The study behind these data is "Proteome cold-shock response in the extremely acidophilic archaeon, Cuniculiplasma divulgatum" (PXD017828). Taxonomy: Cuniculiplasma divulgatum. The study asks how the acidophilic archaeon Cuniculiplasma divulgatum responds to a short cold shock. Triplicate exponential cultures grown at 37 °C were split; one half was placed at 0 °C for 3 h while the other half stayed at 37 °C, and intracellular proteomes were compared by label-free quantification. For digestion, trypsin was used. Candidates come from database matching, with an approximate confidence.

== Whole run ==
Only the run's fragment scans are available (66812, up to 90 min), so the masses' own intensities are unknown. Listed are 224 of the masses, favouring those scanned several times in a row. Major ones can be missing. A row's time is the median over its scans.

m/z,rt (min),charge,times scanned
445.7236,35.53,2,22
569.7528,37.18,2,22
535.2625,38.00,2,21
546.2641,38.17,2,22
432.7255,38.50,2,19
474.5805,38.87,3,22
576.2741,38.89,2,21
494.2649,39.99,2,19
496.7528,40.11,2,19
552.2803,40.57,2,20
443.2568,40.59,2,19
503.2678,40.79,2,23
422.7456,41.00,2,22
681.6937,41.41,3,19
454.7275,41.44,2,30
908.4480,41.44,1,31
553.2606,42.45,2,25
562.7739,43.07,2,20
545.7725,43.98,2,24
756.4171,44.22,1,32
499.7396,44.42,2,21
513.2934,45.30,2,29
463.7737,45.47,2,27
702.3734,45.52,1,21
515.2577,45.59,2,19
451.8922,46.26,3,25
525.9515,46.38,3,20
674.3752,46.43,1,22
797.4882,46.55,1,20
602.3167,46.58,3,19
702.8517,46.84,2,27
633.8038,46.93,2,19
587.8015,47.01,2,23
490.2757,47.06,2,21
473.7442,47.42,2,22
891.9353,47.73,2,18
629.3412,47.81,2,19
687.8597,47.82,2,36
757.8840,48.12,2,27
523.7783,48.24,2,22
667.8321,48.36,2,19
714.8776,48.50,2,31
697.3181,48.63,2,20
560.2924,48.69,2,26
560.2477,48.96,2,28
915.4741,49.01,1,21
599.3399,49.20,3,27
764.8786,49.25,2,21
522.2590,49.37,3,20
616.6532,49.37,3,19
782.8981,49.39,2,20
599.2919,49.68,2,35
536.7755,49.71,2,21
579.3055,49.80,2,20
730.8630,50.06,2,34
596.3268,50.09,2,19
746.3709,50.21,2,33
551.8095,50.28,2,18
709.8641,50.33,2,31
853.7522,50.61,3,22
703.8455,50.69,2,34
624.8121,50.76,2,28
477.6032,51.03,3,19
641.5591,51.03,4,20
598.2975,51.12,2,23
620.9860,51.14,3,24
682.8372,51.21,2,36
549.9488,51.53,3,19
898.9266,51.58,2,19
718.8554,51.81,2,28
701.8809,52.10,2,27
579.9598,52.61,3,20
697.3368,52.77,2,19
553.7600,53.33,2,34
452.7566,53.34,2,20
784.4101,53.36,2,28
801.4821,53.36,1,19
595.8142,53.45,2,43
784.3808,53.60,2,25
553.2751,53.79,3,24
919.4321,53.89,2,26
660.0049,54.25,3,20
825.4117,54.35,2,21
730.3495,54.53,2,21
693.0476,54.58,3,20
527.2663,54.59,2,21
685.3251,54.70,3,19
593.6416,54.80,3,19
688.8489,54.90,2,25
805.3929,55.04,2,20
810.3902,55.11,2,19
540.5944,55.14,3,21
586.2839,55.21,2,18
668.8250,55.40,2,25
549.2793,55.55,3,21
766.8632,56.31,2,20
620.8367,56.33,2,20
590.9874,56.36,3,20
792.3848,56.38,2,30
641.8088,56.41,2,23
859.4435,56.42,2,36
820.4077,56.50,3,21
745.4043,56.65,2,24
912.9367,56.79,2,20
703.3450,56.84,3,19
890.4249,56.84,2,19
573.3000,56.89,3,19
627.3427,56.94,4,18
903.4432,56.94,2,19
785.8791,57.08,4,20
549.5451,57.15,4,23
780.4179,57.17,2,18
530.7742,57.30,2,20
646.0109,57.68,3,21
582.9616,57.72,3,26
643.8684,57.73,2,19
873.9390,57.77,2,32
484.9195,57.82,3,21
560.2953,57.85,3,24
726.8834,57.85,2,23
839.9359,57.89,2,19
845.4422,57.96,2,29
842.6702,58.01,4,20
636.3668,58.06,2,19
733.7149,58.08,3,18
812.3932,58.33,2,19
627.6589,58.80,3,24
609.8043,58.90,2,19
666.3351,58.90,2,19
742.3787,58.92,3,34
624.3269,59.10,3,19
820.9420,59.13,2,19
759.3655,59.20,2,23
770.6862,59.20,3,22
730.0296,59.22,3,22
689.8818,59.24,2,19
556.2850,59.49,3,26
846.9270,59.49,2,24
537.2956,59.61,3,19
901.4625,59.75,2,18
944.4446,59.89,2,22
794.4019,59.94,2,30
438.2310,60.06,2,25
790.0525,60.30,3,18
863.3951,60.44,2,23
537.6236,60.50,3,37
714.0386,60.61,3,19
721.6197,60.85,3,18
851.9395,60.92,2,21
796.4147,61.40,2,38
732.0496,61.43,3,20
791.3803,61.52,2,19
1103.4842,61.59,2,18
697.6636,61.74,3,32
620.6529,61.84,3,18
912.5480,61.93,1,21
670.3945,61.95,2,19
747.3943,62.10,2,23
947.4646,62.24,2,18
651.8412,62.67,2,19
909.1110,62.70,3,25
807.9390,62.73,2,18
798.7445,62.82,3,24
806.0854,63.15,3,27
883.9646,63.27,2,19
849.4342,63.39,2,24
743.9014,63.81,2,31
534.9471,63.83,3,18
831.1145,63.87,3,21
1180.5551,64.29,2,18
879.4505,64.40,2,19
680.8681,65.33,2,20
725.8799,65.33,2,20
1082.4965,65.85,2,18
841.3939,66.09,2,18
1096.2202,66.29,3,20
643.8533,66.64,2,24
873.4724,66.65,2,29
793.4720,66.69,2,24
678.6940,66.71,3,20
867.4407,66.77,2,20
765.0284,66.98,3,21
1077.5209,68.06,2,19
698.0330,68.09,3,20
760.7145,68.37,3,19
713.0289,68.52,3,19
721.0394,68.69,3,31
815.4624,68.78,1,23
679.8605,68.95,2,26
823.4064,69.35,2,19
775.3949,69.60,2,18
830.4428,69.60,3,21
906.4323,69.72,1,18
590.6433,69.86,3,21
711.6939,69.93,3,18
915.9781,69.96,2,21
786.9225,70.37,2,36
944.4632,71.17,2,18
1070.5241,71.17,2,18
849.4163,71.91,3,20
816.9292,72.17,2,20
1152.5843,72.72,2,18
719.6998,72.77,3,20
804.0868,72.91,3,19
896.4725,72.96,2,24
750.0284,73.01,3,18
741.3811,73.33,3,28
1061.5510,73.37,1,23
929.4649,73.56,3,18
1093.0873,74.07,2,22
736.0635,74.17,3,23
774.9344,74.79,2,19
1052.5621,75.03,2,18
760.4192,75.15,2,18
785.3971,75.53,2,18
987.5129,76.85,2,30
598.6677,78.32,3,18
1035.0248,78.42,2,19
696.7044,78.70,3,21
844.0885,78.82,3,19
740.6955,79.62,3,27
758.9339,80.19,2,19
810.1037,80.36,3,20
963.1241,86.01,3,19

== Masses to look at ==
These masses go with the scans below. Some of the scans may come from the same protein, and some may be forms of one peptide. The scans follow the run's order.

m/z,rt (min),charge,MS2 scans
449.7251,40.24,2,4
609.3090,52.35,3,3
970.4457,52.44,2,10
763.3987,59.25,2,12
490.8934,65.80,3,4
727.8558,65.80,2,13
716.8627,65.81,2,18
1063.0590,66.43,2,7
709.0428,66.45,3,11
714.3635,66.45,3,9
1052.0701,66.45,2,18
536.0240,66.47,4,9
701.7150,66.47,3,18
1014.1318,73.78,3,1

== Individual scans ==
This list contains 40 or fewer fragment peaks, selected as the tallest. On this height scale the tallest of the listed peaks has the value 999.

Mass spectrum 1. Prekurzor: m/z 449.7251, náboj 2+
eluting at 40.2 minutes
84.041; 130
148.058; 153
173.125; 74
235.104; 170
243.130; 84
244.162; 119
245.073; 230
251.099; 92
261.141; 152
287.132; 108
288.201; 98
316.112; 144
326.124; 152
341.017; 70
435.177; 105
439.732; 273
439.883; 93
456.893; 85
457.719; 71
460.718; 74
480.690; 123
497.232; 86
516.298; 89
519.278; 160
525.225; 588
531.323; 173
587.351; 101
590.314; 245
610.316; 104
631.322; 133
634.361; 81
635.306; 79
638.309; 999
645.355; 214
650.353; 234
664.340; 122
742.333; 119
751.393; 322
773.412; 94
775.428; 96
Ranked matches:
* MGHAGAIIE | 95%
Source protein: Succinate--CoA ligase [ADP-forming] subunit alpha (sucD, A0A1N5VFX6)
Peaks accounted for: y1 at 148.058; y2 at 261.141; b3 at 326.124; b6 at 525.225; b7 at 638.309; b8 at 751.393; y2-H2O at 243.130

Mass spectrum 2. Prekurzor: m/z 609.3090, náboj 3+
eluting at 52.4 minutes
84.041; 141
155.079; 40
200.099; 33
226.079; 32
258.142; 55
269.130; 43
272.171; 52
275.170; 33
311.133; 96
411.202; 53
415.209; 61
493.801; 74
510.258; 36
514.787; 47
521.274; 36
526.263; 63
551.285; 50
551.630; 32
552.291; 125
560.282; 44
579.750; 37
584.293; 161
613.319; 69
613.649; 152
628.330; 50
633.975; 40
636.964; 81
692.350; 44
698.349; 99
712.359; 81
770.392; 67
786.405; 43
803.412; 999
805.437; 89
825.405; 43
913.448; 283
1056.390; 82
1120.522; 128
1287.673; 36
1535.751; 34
Ranked matches:
* GDLGVEMPVHEVTVSQK isolated at M+1 | 55%
Source protein: Pyruvate kinase (CPM_1477, A0A1N5VRG4), if the peptide is right
Peaks accounted for: y2 at 275.170; y12^2+ at 692.350; y14^2+ at 770.392; y15^3+ at 551.630; a3 at 258.142

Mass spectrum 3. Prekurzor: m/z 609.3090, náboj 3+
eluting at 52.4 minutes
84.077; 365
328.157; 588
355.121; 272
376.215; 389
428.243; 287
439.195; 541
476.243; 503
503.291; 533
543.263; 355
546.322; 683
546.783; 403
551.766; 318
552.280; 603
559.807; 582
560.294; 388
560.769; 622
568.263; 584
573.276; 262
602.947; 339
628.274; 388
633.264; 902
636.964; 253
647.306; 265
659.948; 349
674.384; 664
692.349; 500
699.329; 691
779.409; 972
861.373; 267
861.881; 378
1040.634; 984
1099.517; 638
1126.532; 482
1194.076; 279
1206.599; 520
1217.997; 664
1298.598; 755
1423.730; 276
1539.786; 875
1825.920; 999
Ranked matches:
* GDLGVEMPVHEVTVSQK isolated at M+1 | 40%
Source protein: Pyruvate kinase (CPM_1477, A0A1N5VRG4), if the peptide is right
Peaks accounted for: y12^2+ at 692.349; y14 at 1539.786

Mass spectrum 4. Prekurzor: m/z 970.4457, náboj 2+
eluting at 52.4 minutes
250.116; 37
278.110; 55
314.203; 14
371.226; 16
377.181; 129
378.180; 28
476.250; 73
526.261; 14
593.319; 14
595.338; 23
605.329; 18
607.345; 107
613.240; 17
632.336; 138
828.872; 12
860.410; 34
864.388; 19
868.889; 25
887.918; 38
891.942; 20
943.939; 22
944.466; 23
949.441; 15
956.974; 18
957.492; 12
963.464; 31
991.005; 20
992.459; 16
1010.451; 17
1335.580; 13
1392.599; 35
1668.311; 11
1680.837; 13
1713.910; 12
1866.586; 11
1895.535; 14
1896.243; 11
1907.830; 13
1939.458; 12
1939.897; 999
Ranked matches:
* IVATYGPAC(+57.02)SEENIMER | 60%
Source protein: Pyruvate kinase (CPM_1477, A0A1N5VRG4), if the peptide is right
Peaks accounted for: y11 at 1335.580; y15^2+ at 864.388; b6 at 605.329; b13 at 1392.599; p at 1939.897

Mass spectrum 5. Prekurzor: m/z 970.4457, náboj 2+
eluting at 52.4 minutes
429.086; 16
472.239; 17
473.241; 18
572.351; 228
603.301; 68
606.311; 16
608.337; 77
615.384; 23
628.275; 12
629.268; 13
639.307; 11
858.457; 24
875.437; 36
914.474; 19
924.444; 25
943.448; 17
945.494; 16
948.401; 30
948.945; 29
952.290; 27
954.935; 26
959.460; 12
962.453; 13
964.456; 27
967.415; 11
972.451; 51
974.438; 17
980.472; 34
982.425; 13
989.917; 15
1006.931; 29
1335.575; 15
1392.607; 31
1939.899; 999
Ranked matches:
* IVATYGPAC(+57.02)SEENIMER | 60%
Source protein: Pyruvate kinase (CPM_1477, A0A1N5VRG4), if the peptide is right
Peaks accounted for: y11 at 1335.575; b13 at 1392.607; p at 1939.899

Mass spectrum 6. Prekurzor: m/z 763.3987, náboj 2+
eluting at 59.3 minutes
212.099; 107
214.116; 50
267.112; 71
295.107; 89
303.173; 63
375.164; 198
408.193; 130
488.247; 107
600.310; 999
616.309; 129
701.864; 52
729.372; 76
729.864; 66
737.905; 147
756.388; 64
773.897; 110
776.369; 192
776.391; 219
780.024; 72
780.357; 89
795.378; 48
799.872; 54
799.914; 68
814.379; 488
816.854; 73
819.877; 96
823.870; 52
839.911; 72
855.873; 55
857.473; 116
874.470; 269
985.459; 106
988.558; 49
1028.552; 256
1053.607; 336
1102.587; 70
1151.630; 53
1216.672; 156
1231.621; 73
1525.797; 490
Ranked matches:
* TC(+57.02)IYSTIVLNDVK | 60%
Source protein: Pyruvate kinase (CPM_1477, A0A1N5VRG4), if the peptide is right
Peaks accounted for: y9 at 988.558; y10 at 1151.630; b3 at 375.164; p at 1525.797

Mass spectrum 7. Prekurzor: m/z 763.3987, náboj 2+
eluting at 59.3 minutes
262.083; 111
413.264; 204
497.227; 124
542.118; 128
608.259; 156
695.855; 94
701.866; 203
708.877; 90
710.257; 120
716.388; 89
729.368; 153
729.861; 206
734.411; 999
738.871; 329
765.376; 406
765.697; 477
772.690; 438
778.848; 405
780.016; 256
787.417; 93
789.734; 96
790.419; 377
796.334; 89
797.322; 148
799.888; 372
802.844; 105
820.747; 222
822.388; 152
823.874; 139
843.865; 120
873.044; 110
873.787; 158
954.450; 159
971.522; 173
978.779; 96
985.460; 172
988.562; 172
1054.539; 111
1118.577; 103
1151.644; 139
Ranked matches:
* TC(+57.02)IYSTIVLNDVK | 90%
Source protein: Pyruvate kinase (CPM_1477, A0A1N5VRG4)
Peaks accounted for: y9 at 988.562; y10 at 1151.644; b2 at 262.083; y9-NH3 at 971.522

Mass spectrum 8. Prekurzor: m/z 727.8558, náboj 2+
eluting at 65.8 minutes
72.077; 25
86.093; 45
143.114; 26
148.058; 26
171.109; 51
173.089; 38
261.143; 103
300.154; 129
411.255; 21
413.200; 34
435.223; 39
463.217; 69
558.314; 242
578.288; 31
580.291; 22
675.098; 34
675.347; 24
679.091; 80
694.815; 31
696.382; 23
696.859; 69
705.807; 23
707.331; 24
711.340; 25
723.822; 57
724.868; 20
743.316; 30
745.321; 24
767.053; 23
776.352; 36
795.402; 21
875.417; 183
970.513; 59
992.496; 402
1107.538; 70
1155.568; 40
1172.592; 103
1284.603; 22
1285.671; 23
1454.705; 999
Ranked matches: unknown

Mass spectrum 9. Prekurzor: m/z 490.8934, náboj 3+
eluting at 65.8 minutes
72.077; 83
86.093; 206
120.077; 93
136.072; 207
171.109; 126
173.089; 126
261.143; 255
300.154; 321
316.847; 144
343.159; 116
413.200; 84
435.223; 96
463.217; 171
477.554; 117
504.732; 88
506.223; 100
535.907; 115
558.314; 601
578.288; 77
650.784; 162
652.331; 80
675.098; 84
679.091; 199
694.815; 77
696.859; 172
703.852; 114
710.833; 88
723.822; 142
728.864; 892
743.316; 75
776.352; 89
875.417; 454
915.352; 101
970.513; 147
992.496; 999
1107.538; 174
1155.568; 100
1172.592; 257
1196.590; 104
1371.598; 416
Ranked matches:
* VAEYPTDVPSLLE + a calcium ion in place of two protons (+37.947 Da) (site open) | 90%
Source protein: Succinate--CoA ligase [ADP-forming] subunit alpha (sucD, A0A1N5VFX6)
Peaks accounted for: y12 at 1371.598; b3 at 300.154; b4 at 463.217; b7 at 776.352; b8 at 875.417; b11 at 1172.592; a4 at 435.223; PTDV internal at 413.200

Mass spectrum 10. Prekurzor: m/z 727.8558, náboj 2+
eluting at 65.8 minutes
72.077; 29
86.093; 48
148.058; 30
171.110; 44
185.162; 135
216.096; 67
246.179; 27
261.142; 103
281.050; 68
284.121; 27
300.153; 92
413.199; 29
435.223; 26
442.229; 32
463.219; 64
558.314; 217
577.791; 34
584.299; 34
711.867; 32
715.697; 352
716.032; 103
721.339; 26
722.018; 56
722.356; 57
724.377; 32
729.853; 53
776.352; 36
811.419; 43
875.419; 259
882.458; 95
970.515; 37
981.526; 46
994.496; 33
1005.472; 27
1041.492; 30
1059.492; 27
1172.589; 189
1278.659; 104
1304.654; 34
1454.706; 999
Relative to scan 9, this peptide measures about 15.96 Da lighter. The peaks in common include scan 9's b3, b4, b7, b8 and b11.
Ranked matches:
* VAEYPTDVPSLLE plus a sodium ion in place of a proton (+21.982 Da), site not determined | 90%
Source protein: Succinate--CoA ligase [ADP-forming] subunit alpha (sucD, A0A1N5VFX6)
Peaks accounted for: b2 at 171.110; b3 at 300.153; b4 at 463.219; b7 at 776.352; b8 at 875.419; b10 at 1059.492; b11 at 1172.589; b10-H2O at 1041.492; a4 at 435.223; p at 1454.706

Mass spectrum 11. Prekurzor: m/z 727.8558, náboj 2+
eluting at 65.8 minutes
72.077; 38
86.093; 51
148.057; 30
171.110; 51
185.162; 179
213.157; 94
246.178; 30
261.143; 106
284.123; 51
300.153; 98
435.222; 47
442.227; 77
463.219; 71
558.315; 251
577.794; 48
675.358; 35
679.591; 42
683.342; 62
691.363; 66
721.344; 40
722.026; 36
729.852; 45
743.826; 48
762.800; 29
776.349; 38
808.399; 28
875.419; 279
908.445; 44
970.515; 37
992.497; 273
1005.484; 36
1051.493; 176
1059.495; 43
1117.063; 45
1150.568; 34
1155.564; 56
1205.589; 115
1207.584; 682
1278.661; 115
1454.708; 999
Same precursor as scan 10 and at about the same time. Recurring here: that scan's b2, b3, b4, b7, b8 and b10.
Ranked matches:
* VAEYPTDVPSLLE plus a sodium ion in place of a proton (+21.982 Da), site not determined | 90%
Source protein: Succinate--CoA ligase [ADP-forming] subunit alpha (sucD, A0A1N5VFX6)
Peaks accounted for: y9 at 992.497; y10 at 1155.564; b2 at 171.110; b3 at 300.153; b4 at 463.219; b7 at 776.349; b8 at 875.419; b10 at 1059.495; a4 at 435.222; p at 1454.708

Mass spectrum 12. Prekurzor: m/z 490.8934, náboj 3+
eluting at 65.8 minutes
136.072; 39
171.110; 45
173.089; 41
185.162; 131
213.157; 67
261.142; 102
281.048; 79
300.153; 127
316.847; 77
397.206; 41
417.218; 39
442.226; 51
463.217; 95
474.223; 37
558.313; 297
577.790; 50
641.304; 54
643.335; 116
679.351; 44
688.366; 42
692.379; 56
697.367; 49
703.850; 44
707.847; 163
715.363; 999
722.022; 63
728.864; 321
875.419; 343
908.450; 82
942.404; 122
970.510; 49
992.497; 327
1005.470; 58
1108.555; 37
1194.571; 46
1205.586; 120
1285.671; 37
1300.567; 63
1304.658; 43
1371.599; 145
The same precursor as scan 9 and at about the same time. Recurring here: scan 9's b3, b4, b8 and y12.
Ranked matches:
* VAEYPTDVPSLLE with a calcium ion in place of two protons (+37.947 Da) (unlocalised) | 90%
Source protein: Succinate--CoA ligase [ADP-forming] subunit alpha (sucD, A0A1N5VFX6)
Peaks accounted for: y11 at 1300.567; y12 at 1371.599; b2 at 171.110; b3 at 300.153; b4 at 463.217; b8 at 875.419; b12 at 1285.671

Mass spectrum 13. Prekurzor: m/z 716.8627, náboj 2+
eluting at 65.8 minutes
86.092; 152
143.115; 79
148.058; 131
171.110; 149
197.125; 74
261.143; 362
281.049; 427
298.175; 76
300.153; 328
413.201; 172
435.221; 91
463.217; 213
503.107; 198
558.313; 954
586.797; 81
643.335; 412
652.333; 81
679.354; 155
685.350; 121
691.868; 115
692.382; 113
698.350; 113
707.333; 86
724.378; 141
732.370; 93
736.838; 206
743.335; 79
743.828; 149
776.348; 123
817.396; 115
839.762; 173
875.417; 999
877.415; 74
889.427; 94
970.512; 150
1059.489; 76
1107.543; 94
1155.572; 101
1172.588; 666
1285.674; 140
Against scan 10, this peptide measures about 21.99 Da lighter. Recurring here: scan 10's b2, b3, b4, b7, b8, b10 and b11.
Ranked matches:
* VAEYPTDVPSLLE | 99%
Source protein: Succinate--CoA ligase [ADP-forming] subunit alpha (sucD, A0A1N5VFX6)
Peaks accounted for: y1 at 148.058; y2 at 261.143; y5 at 558.313; y9 at 970.512; b2 at 171.110; b3 at 300.153; b4 at 463.217; b7 at 776.348; b8 at 875.417; b10 at 1059.489; b11 at 1172.588; b12 at 1285.674; a2 at 143.115; a4 at 435.221; PSL internal at 298.175; PTDV internal at 413.201

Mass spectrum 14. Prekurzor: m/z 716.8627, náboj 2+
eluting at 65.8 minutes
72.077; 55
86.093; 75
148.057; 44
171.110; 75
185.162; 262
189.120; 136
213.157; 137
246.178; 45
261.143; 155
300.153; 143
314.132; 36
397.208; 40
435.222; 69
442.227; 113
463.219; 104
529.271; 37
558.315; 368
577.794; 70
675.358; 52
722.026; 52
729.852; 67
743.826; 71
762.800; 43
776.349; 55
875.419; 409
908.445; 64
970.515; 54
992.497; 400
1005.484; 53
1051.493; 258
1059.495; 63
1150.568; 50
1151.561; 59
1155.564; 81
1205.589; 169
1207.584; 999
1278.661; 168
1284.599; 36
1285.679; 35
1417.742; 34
The same precursor as scan 13 and at about the same time. The peaks in common include scan 13's b4, b7, b8, b10, b12, y2, y5 and y9.
Ranked matches:
* VAEYPTDVPSLLE | 99%
Source protein: Succinate--CoA ligase [ADP-forming] subunit alpha (sucD, A0A1N5VFX6)
Peaks accounted for: y2 at 261.143; y5 at 558.315; y9 at 970.515; b2 at 171.110; b3 at 300.153; b4 at 463.219; b7 at 776.349; b8 at 875.419; b10 at 1059.495; b12 at 1285.679; a4 at 435.222

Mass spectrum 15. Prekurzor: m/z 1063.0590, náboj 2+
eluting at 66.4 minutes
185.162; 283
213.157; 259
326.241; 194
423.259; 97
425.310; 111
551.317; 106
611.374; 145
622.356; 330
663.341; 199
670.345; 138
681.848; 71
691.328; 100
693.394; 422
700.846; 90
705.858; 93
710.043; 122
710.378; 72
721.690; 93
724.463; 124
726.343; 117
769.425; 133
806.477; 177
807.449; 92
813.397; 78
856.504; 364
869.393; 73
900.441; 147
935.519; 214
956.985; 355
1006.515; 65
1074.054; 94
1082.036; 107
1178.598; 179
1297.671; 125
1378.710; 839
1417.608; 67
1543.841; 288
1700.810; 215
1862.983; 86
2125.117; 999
Ranked matches: unidentified

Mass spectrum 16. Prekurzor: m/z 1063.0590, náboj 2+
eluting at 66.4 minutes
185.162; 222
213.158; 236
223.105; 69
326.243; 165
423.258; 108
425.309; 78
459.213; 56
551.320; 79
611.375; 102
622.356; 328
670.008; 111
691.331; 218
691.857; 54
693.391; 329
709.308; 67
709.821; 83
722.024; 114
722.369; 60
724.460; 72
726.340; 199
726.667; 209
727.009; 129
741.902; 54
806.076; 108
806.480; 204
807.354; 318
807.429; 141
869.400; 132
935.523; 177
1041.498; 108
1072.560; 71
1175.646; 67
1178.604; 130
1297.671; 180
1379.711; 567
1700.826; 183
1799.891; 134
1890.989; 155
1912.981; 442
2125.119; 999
Ranked matches:
* IVLVGEIGGSNEELAAQYIK with a sodium ion in place of a proton (+21.982 Da) (unlocalised) | 90%
Source protein: Succinate--CoA ligase [ADP-forming] subunit alpha (sucD, A0A1N5VFX6)
Peaks accounted for: y3 at 423.258; y4 at 551.320; y5 at 622.356; y6 at 693.391; y7 at 806.480; y8 at 935.523; y16 at 1700.826; y17 at 1799.891; y18 at 1912.981; b2 at 213.158; b3 at 326.243; b4 at 425.309; b6 at 611.375; b7 at 724.460; a2 at 185.162; p at 2125.119

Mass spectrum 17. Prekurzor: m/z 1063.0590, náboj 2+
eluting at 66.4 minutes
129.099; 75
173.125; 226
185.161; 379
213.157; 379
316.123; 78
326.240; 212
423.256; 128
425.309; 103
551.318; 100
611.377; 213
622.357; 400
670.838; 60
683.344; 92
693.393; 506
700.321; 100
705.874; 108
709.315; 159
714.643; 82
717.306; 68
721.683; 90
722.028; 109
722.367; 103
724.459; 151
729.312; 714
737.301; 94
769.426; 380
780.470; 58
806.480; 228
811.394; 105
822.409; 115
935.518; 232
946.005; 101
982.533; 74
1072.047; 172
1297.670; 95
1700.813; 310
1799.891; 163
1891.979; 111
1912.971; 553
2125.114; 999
The same precursor as scan 16 and at about the same time. The peaks in common include scan 16's y4, y5, y6, y7, y8, y16, y17 and y18.
Ranked matches:
* IVLVGEIGGSNEELAAQYIK with a sodium ion in place of a proton (+21.982 Da) (unlocalised) | 90%
Source protein: Succinate--CoA ligase [ADP-forming] subunit alpha (sucD, A0A1N5VFX6)
Peaks accounted for: y3 at 423.256; y4 at 551.318; y5 at 622.357; y6 at 693.393; y7 at 806.480; y8 at 935.518; y15^2+ at 822.409; y16 at 1700.813; y17 at 1799.891; y18 at 1912.971; b2 at 213.157; b3 at 326.240; b4 at 425.309; b6 at 611.377; b7 at 724.459; p at 2125.114; GGSN internal at 316.123

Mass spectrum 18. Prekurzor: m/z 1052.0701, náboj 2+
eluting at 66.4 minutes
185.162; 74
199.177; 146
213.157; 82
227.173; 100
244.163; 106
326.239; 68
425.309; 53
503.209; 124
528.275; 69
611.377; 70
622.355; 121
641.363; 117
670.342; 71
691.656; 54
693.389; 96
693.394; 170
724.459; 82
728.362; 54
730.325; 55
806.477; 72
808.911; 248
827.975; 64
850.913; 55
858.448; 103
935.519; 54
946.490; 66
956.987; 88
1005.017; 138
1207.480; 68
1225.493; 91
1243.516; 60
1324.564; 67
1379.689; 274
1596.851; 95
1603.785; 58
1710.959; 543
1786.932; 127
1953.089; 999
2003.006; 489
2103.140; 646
Compared with scan 16, this peptide measures about 21.98 Da lighter. Shared peaks include scan 16's b3, b4, b6, b7, y5, y6, y7 and y8.
Ranked matches:
* IVLVGEIGGSNEELAAQYIK | 90%
Source protein: Succinate--CoA ligase [ADP-forming] subunit alpha (sucD, A0A1N5VFX6)
Peaks accounted for: y5 at 622.355; y6 at 693.394; y7 at 806.477; y8 at 935.519; y13 at 1379.689; b2 at 213.157; b3 at 326.239; b4 at 425.309; b6 at 611.377; b7 at 724.459; y15-H2O at 1603.785; a2 at 185.162; p at 2103.140

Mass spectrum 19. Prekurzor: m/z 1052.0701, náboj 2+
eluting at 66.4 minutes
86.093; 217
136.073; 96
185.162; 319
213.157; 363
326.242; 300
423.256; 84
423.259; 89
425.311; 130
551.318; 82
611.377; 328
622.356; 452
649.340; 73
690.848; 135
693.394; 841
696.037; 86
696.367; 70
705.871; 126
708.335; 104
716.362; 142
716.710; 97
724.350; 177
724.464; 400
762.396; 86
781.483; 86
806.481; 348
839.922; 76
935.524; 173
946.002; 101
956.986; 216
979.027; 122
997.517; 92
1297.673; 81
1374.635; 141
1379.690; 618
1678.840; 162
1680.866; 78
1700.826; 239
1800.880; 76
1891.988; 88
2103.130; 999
The same precursor as scan 18 and at about the same time. Recurring here: scan 18's b4, b6, b7, y5, y6, y7, y8 and y13.
Ranked matches:
* IVLVGEIGGSNEELAAQYIK | 99%
Source protein: Succinate--CoA ligase [ADP-forming] subunit alpha (sucD, A0A1N5VFX6)
Peaks accounted for: y3 at 423.259; y4 at 551.318; y5 at 622.356; y6 at 693.394; y7 at 806.481; y8 at 935.524; y13 at 1379.690; y16 at 1678.840; y16^2+ at 839.922; y18^2+ at 946.002; b2 at 213.157; b3 at 326.242; b4 at 425.311; b6 at 611.377; b7 at 724.464; b8 at 781.483; b13 at 1297.673; b17 at 1680.866; a2 at 185.162; p at 2103.130; imm(Y) at 136.073

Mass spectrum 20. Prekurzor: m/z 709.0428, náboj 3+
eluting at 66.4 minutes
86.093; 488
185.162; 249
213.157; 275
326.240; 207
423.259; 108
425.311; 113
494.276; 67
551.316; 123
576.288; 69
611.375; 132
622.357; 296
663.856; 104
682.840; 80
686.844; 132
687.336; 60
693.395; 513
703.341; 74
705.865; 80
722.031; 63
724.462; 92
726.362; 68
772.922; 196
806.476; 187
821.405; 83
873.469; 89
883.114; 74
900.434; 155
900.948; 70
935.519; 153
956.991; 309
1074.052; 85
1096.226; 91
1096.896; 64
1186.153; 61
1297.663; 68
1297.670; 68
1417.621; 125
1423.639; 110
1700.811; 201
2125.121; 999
The same neutral mass as scan 16, at another charge and at about the same time. A modification may sit on another residue here, which would move the fragments between the two sites. Shared peaks include that scan's b6, b7, y3, y4, y5, y6, y7 and y16.
Ranked matches:
* IVLVGEIGGSNEELAAQYIK with a sodium ion in place of a proton (+21.982 Da) (unlocalised) | 90%
Source protein: Succinate--CoA ligase [ADP-forming] subunit alpha (sucD, A0A1N5VFX6)
Peaks accounted for: y3 at 423.259; y4 at 551.316; y5 at 622.357; y6 at 693.395; y7 at 806.476; y16 at 1700.811; y17^2+ at 900.434; y18^2+ at 956.991; b2 at 213.157; b3 at 326.240; b4 at 425.311; b6 at 611.375; b7 at 724.462; a2 at 185.162; p at 2125.121

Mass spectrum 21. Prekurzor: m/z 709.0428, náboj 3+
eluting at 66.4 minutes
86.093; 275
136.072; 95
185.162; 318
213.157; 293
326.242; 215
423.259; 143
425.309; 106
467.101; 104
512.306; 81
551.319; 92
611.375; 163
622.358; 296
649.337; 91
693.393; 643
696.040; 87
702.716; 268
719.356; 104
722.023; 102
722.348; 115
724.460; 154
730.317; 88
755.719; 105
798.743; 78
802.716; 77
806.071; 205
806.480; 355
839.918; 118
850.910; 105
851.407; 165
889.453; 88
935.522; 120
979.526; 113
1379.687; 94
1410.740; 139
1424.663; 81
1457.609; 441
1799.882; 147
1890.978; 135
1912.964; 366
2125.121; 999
Same precursor as scan 20 and at about the same time. A modification may sit on another residue here, which would move the fragments between the two sites. The peaks in common include scan 20's b4, b6, b7, y3, y4, y5, y6 and y7.
Ranked matches:
* IVLVGEIGGSNEELAAQYIK plus a sodium ion in place of a proton (+21.982 Da), site not determined | 90%
Source protein: Succinate--CoA ligase [ADP-forming] subunit alpha (sucD, A0A1N5VFX6)
Peaks accounted for: y3 at 423.259; y4 at 551.319; y5 at 622.358; y6 at 693.393; y7 at 806.480; y8 at 935.522; y16^2+ at 850.910; y17 at 1799.882; y18 at 1912.964; b2 at 213.157; b3 at 326.242; b4 at 425.309; b6 at 611.375; b7 at 724.460; a2 at 185.162; p at 2125.121; y16^2+ 13C at 851.407

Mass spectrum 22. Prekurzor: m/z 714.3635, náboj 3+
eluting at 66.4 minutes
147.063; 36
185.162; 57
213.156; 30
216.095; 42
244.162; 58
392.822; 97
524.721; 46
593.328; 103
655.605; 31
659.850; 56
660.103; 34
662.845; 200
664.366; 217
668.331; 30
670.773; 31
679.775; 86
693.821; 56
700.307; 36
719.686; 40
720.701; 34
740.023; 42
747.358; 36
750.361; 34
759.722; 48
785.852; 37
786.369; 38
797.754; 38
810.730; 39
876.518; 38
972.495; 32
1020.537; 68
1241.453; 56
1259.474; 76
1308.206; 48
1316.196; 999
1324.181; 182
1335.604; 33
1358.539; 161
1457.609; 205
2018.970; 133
Ranked matches: no confident match

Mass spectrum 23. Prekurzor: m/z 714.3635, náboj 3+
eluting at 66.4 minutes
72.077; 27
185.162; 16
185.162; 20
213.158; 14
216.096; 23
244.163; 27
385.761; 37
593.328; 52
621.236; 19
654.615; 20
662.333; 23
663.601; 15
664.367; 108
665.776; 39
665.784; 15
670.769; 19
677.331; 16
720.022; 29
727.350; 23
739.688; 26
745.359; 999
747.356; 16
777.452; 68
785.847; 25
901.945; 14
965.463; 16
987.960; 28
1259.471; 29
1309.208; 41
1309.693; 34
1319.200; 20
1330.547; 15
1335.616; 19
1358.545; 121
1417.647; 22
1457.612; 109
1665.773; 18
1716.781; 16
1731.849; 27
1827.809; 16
Ranked matches:
* IVLVGEIGGSNEELAAQYIK + a calcium ion in place of two protons (+37.947 Da) (site open) | 40%
Source protein: Succinate--CoA ligase [ADP-forming] subunit alpha (sucD, A0A1N5VFX6), if the peptide is right
Peaks accounted for: y13 at 1417.647; y16 at 1716.781; b2 at 213.158; b13 at 1335.616; a2 at 185.162

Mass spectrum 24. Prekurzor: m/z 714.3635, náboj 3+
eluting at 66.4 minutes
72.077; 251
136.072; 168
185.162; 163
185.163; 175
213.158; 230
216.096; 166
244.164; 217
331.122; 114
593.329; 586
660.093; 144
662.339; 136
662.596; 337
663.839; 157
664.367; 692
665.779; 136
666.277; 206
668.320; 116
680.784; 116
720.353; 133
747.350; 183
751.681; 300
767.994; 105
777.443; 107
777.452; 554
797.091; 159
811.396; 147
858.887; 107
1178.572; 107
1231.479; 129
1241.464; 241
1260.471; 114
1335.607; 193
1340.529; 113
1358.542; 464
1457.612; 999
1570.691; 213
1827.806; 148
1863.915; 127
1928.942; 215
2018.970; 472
Ranked matches: no peptide assigned

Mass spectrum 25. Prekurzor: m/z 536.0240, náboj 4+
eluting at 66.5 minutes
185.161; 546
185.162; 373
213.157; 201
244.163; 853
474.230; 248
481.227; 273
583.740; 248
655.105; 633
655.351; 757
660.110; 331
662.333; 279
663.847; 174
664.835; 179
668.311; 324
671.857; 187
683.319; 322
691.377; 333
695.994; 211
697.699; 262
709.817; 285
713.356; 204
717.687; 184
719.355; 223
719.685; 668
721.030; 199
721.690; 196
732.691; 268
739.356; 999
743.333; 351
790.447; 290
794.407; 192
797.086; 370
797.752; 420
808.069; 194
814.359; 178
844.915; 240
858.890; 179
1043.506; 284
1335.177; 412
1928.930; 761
Ranked matches: no reliable match

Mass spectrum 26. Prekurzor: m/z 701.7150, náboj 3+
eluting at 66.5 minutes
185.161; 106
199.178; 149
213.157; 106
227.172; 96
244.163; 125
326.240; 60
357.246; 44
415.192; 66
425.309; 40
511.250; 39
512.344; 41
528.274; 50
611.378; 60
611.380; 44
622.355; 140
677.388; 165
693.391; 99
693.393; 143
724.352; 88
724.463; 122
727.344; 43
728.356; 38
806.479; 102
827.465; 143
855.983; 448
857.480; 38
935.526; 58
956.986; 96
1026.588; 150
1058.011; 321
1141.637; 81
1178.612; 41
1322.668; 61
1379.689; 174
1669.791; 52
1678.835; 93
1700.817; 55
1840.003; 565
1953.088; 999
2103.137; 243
Same neutral mass as scan 18, at another charge and at about the same time. Shared peaks include scan 18's b4, b6, b7, y5, y6, y7, y8 and y13.
Ranked matches:
* IVLVGEIGGSNEELAAQYIK | 99%
Source protein: Succinate--CoA ligase [ADP-forming] subunit alpha (sucD, A0A1N5VFX6)
Peaks accounted for: y5 at 622.355; y6 at 693.393; y7 at 806.479; y8 at 935.526; y10 at 1178.612; y12 at 1322.668; y13 at 1379.689; y16 at 1678.835; b2 at 213.157; b3 at 326.240; b4 at 425.309; b6 at 611.378; b7 at 724.463; p at 2103.137

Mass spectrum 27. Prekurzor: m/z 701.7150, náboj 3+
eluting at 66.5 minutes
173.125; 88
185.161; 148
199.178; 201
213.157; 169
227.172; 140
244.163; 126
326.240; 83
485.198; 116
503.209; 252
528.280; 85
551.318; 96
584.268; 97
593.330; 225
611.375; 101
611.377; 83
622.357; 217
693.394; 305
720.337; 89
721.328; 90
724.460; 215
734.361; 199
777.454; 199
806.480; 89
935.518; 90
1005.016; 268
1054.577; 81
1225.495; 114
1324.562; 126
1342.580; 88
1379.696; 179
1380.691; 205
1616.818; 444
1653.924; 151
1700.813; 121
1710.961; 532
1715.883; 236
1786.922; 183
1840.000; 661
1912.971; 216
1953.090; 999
Same precursor as scan 26 and at about the same time. Recurring here: scan 26's b3, b6, b7, y5, y6, y7, y8 and y13.
Ranked matches:
* IVLVGEIGGSNEELAAQYIK | 90%
Source protein: Succinate--CoA ligase [ADP-forming] subunit alpha (sucD, A0A1N5VFX6)
Peaks accounted for: y4 at 551.318; y5 at 622.357; y6 at 693.394; y7 at 806.480; y8 at 935.518; y13 at 1379.696; b2 at 213.157; b3 at 326.240; b6 at 611.377; b7 at 724.460; y13 13C at 1380.691

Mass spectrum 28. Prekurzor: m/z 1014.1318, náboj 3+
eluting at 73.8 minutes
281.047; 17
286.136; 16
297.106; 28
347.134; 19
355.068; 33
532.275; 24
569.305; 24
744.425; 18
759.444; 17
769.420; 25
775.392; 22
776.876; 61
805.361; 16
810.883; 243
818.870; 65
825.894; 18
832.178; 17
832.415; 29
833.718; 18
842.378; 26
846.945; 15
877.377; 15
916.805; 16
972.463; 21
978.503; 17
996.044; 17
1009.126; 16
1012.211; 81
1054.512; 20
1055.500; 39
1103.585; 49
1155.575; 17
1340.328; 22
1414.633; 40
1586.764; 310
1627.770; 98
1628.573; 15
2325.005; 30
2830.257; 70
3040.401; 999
Ranked matches:
* VLSDTSLYVESFYHNFEEPSEFTGSR | 60%
Source protein: Pyruvate kinase (CPM_1477, A0A1N5VRG4), if the peptide is right
Peaks accounted for: y19 at 2325.005; y24^2+ at 1414.633; b9 at 978.503; p at 3040.401

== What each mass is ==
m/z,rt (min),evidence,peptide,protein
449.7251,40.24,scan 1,MGHAGAIIE,sucD
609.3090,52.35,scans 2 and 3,GDLGVEMPVHEVTVSQK isolated at M+1 (uncertain),"Pyruvate kinase (A0A1N5VRG4), if the peptide is right"
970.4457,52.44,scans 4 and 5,IVATYGPAC(+57.02)SEENIMER (uncertain),"Pyruvate kinase (A0A1N5VRG4), if the peptide is right"
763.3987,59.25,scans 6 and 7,TC(+57.02)IYSTIVLNDVK,Pyruvate kinase (A0A1N5VRG4)
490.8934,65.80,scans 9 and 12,"VAEYPTDVPSLLE, carrying a calcium ion in place of two protons (+37.947 Da) at an undetermined site",sucD
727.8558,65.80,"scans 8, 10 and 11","VAEYPTDVPSLLE and a sodium ion in place of a proton (+21.982 Da), position not fixed by the fragments",sucD
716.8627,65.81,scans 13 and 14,VAEYPTDVPSLLE,sucD
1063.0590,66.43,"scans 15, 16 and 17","IVLVGEIGGSNEELAAQYIK and a sodium ion in place of a proton (+21.982 Da), position not fixed by the fragments",sucD
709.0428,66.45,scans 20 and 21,IVLVGEIGGSNEELAAQYIK + a sodium ion in place of a proton (+21.982 Da) (site open),sucD
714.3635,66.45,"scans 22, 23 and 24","IVLVGEIGGSNEELAAQYIK, carrying a calcium ion in place of two protons (+37.947 Da) at an undetermined site (only a guess)","sucD, if the peptide is right"
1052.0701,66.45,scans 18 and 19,IVLVGEIGGSNEELAAQYIK,sucD
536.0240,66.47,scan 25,not assigned,-
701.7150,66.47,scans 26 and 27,IVLVGEIGGSNEELAAQYIK,sucD
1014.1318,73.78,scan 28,VLSDTSLYVESFYHNFEEPSEFTGSR (uncertain),"Pyruvate kinase (A0A1N5VRG4), if the peptide is right"

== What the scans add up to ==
- Scans 1, 9, 10, 11, 12, 13, 14, 16, 17, 18, 19, 20, 21, 26 and 27: 3 peptides of Succinate--CoA ligase [ADP-forming] subunit alpha (sucD, A0A1N5VFX6). These scans cover residues 204-223, 245-253 and 273-285 of its 285 residues. Scan 23 may belong here too.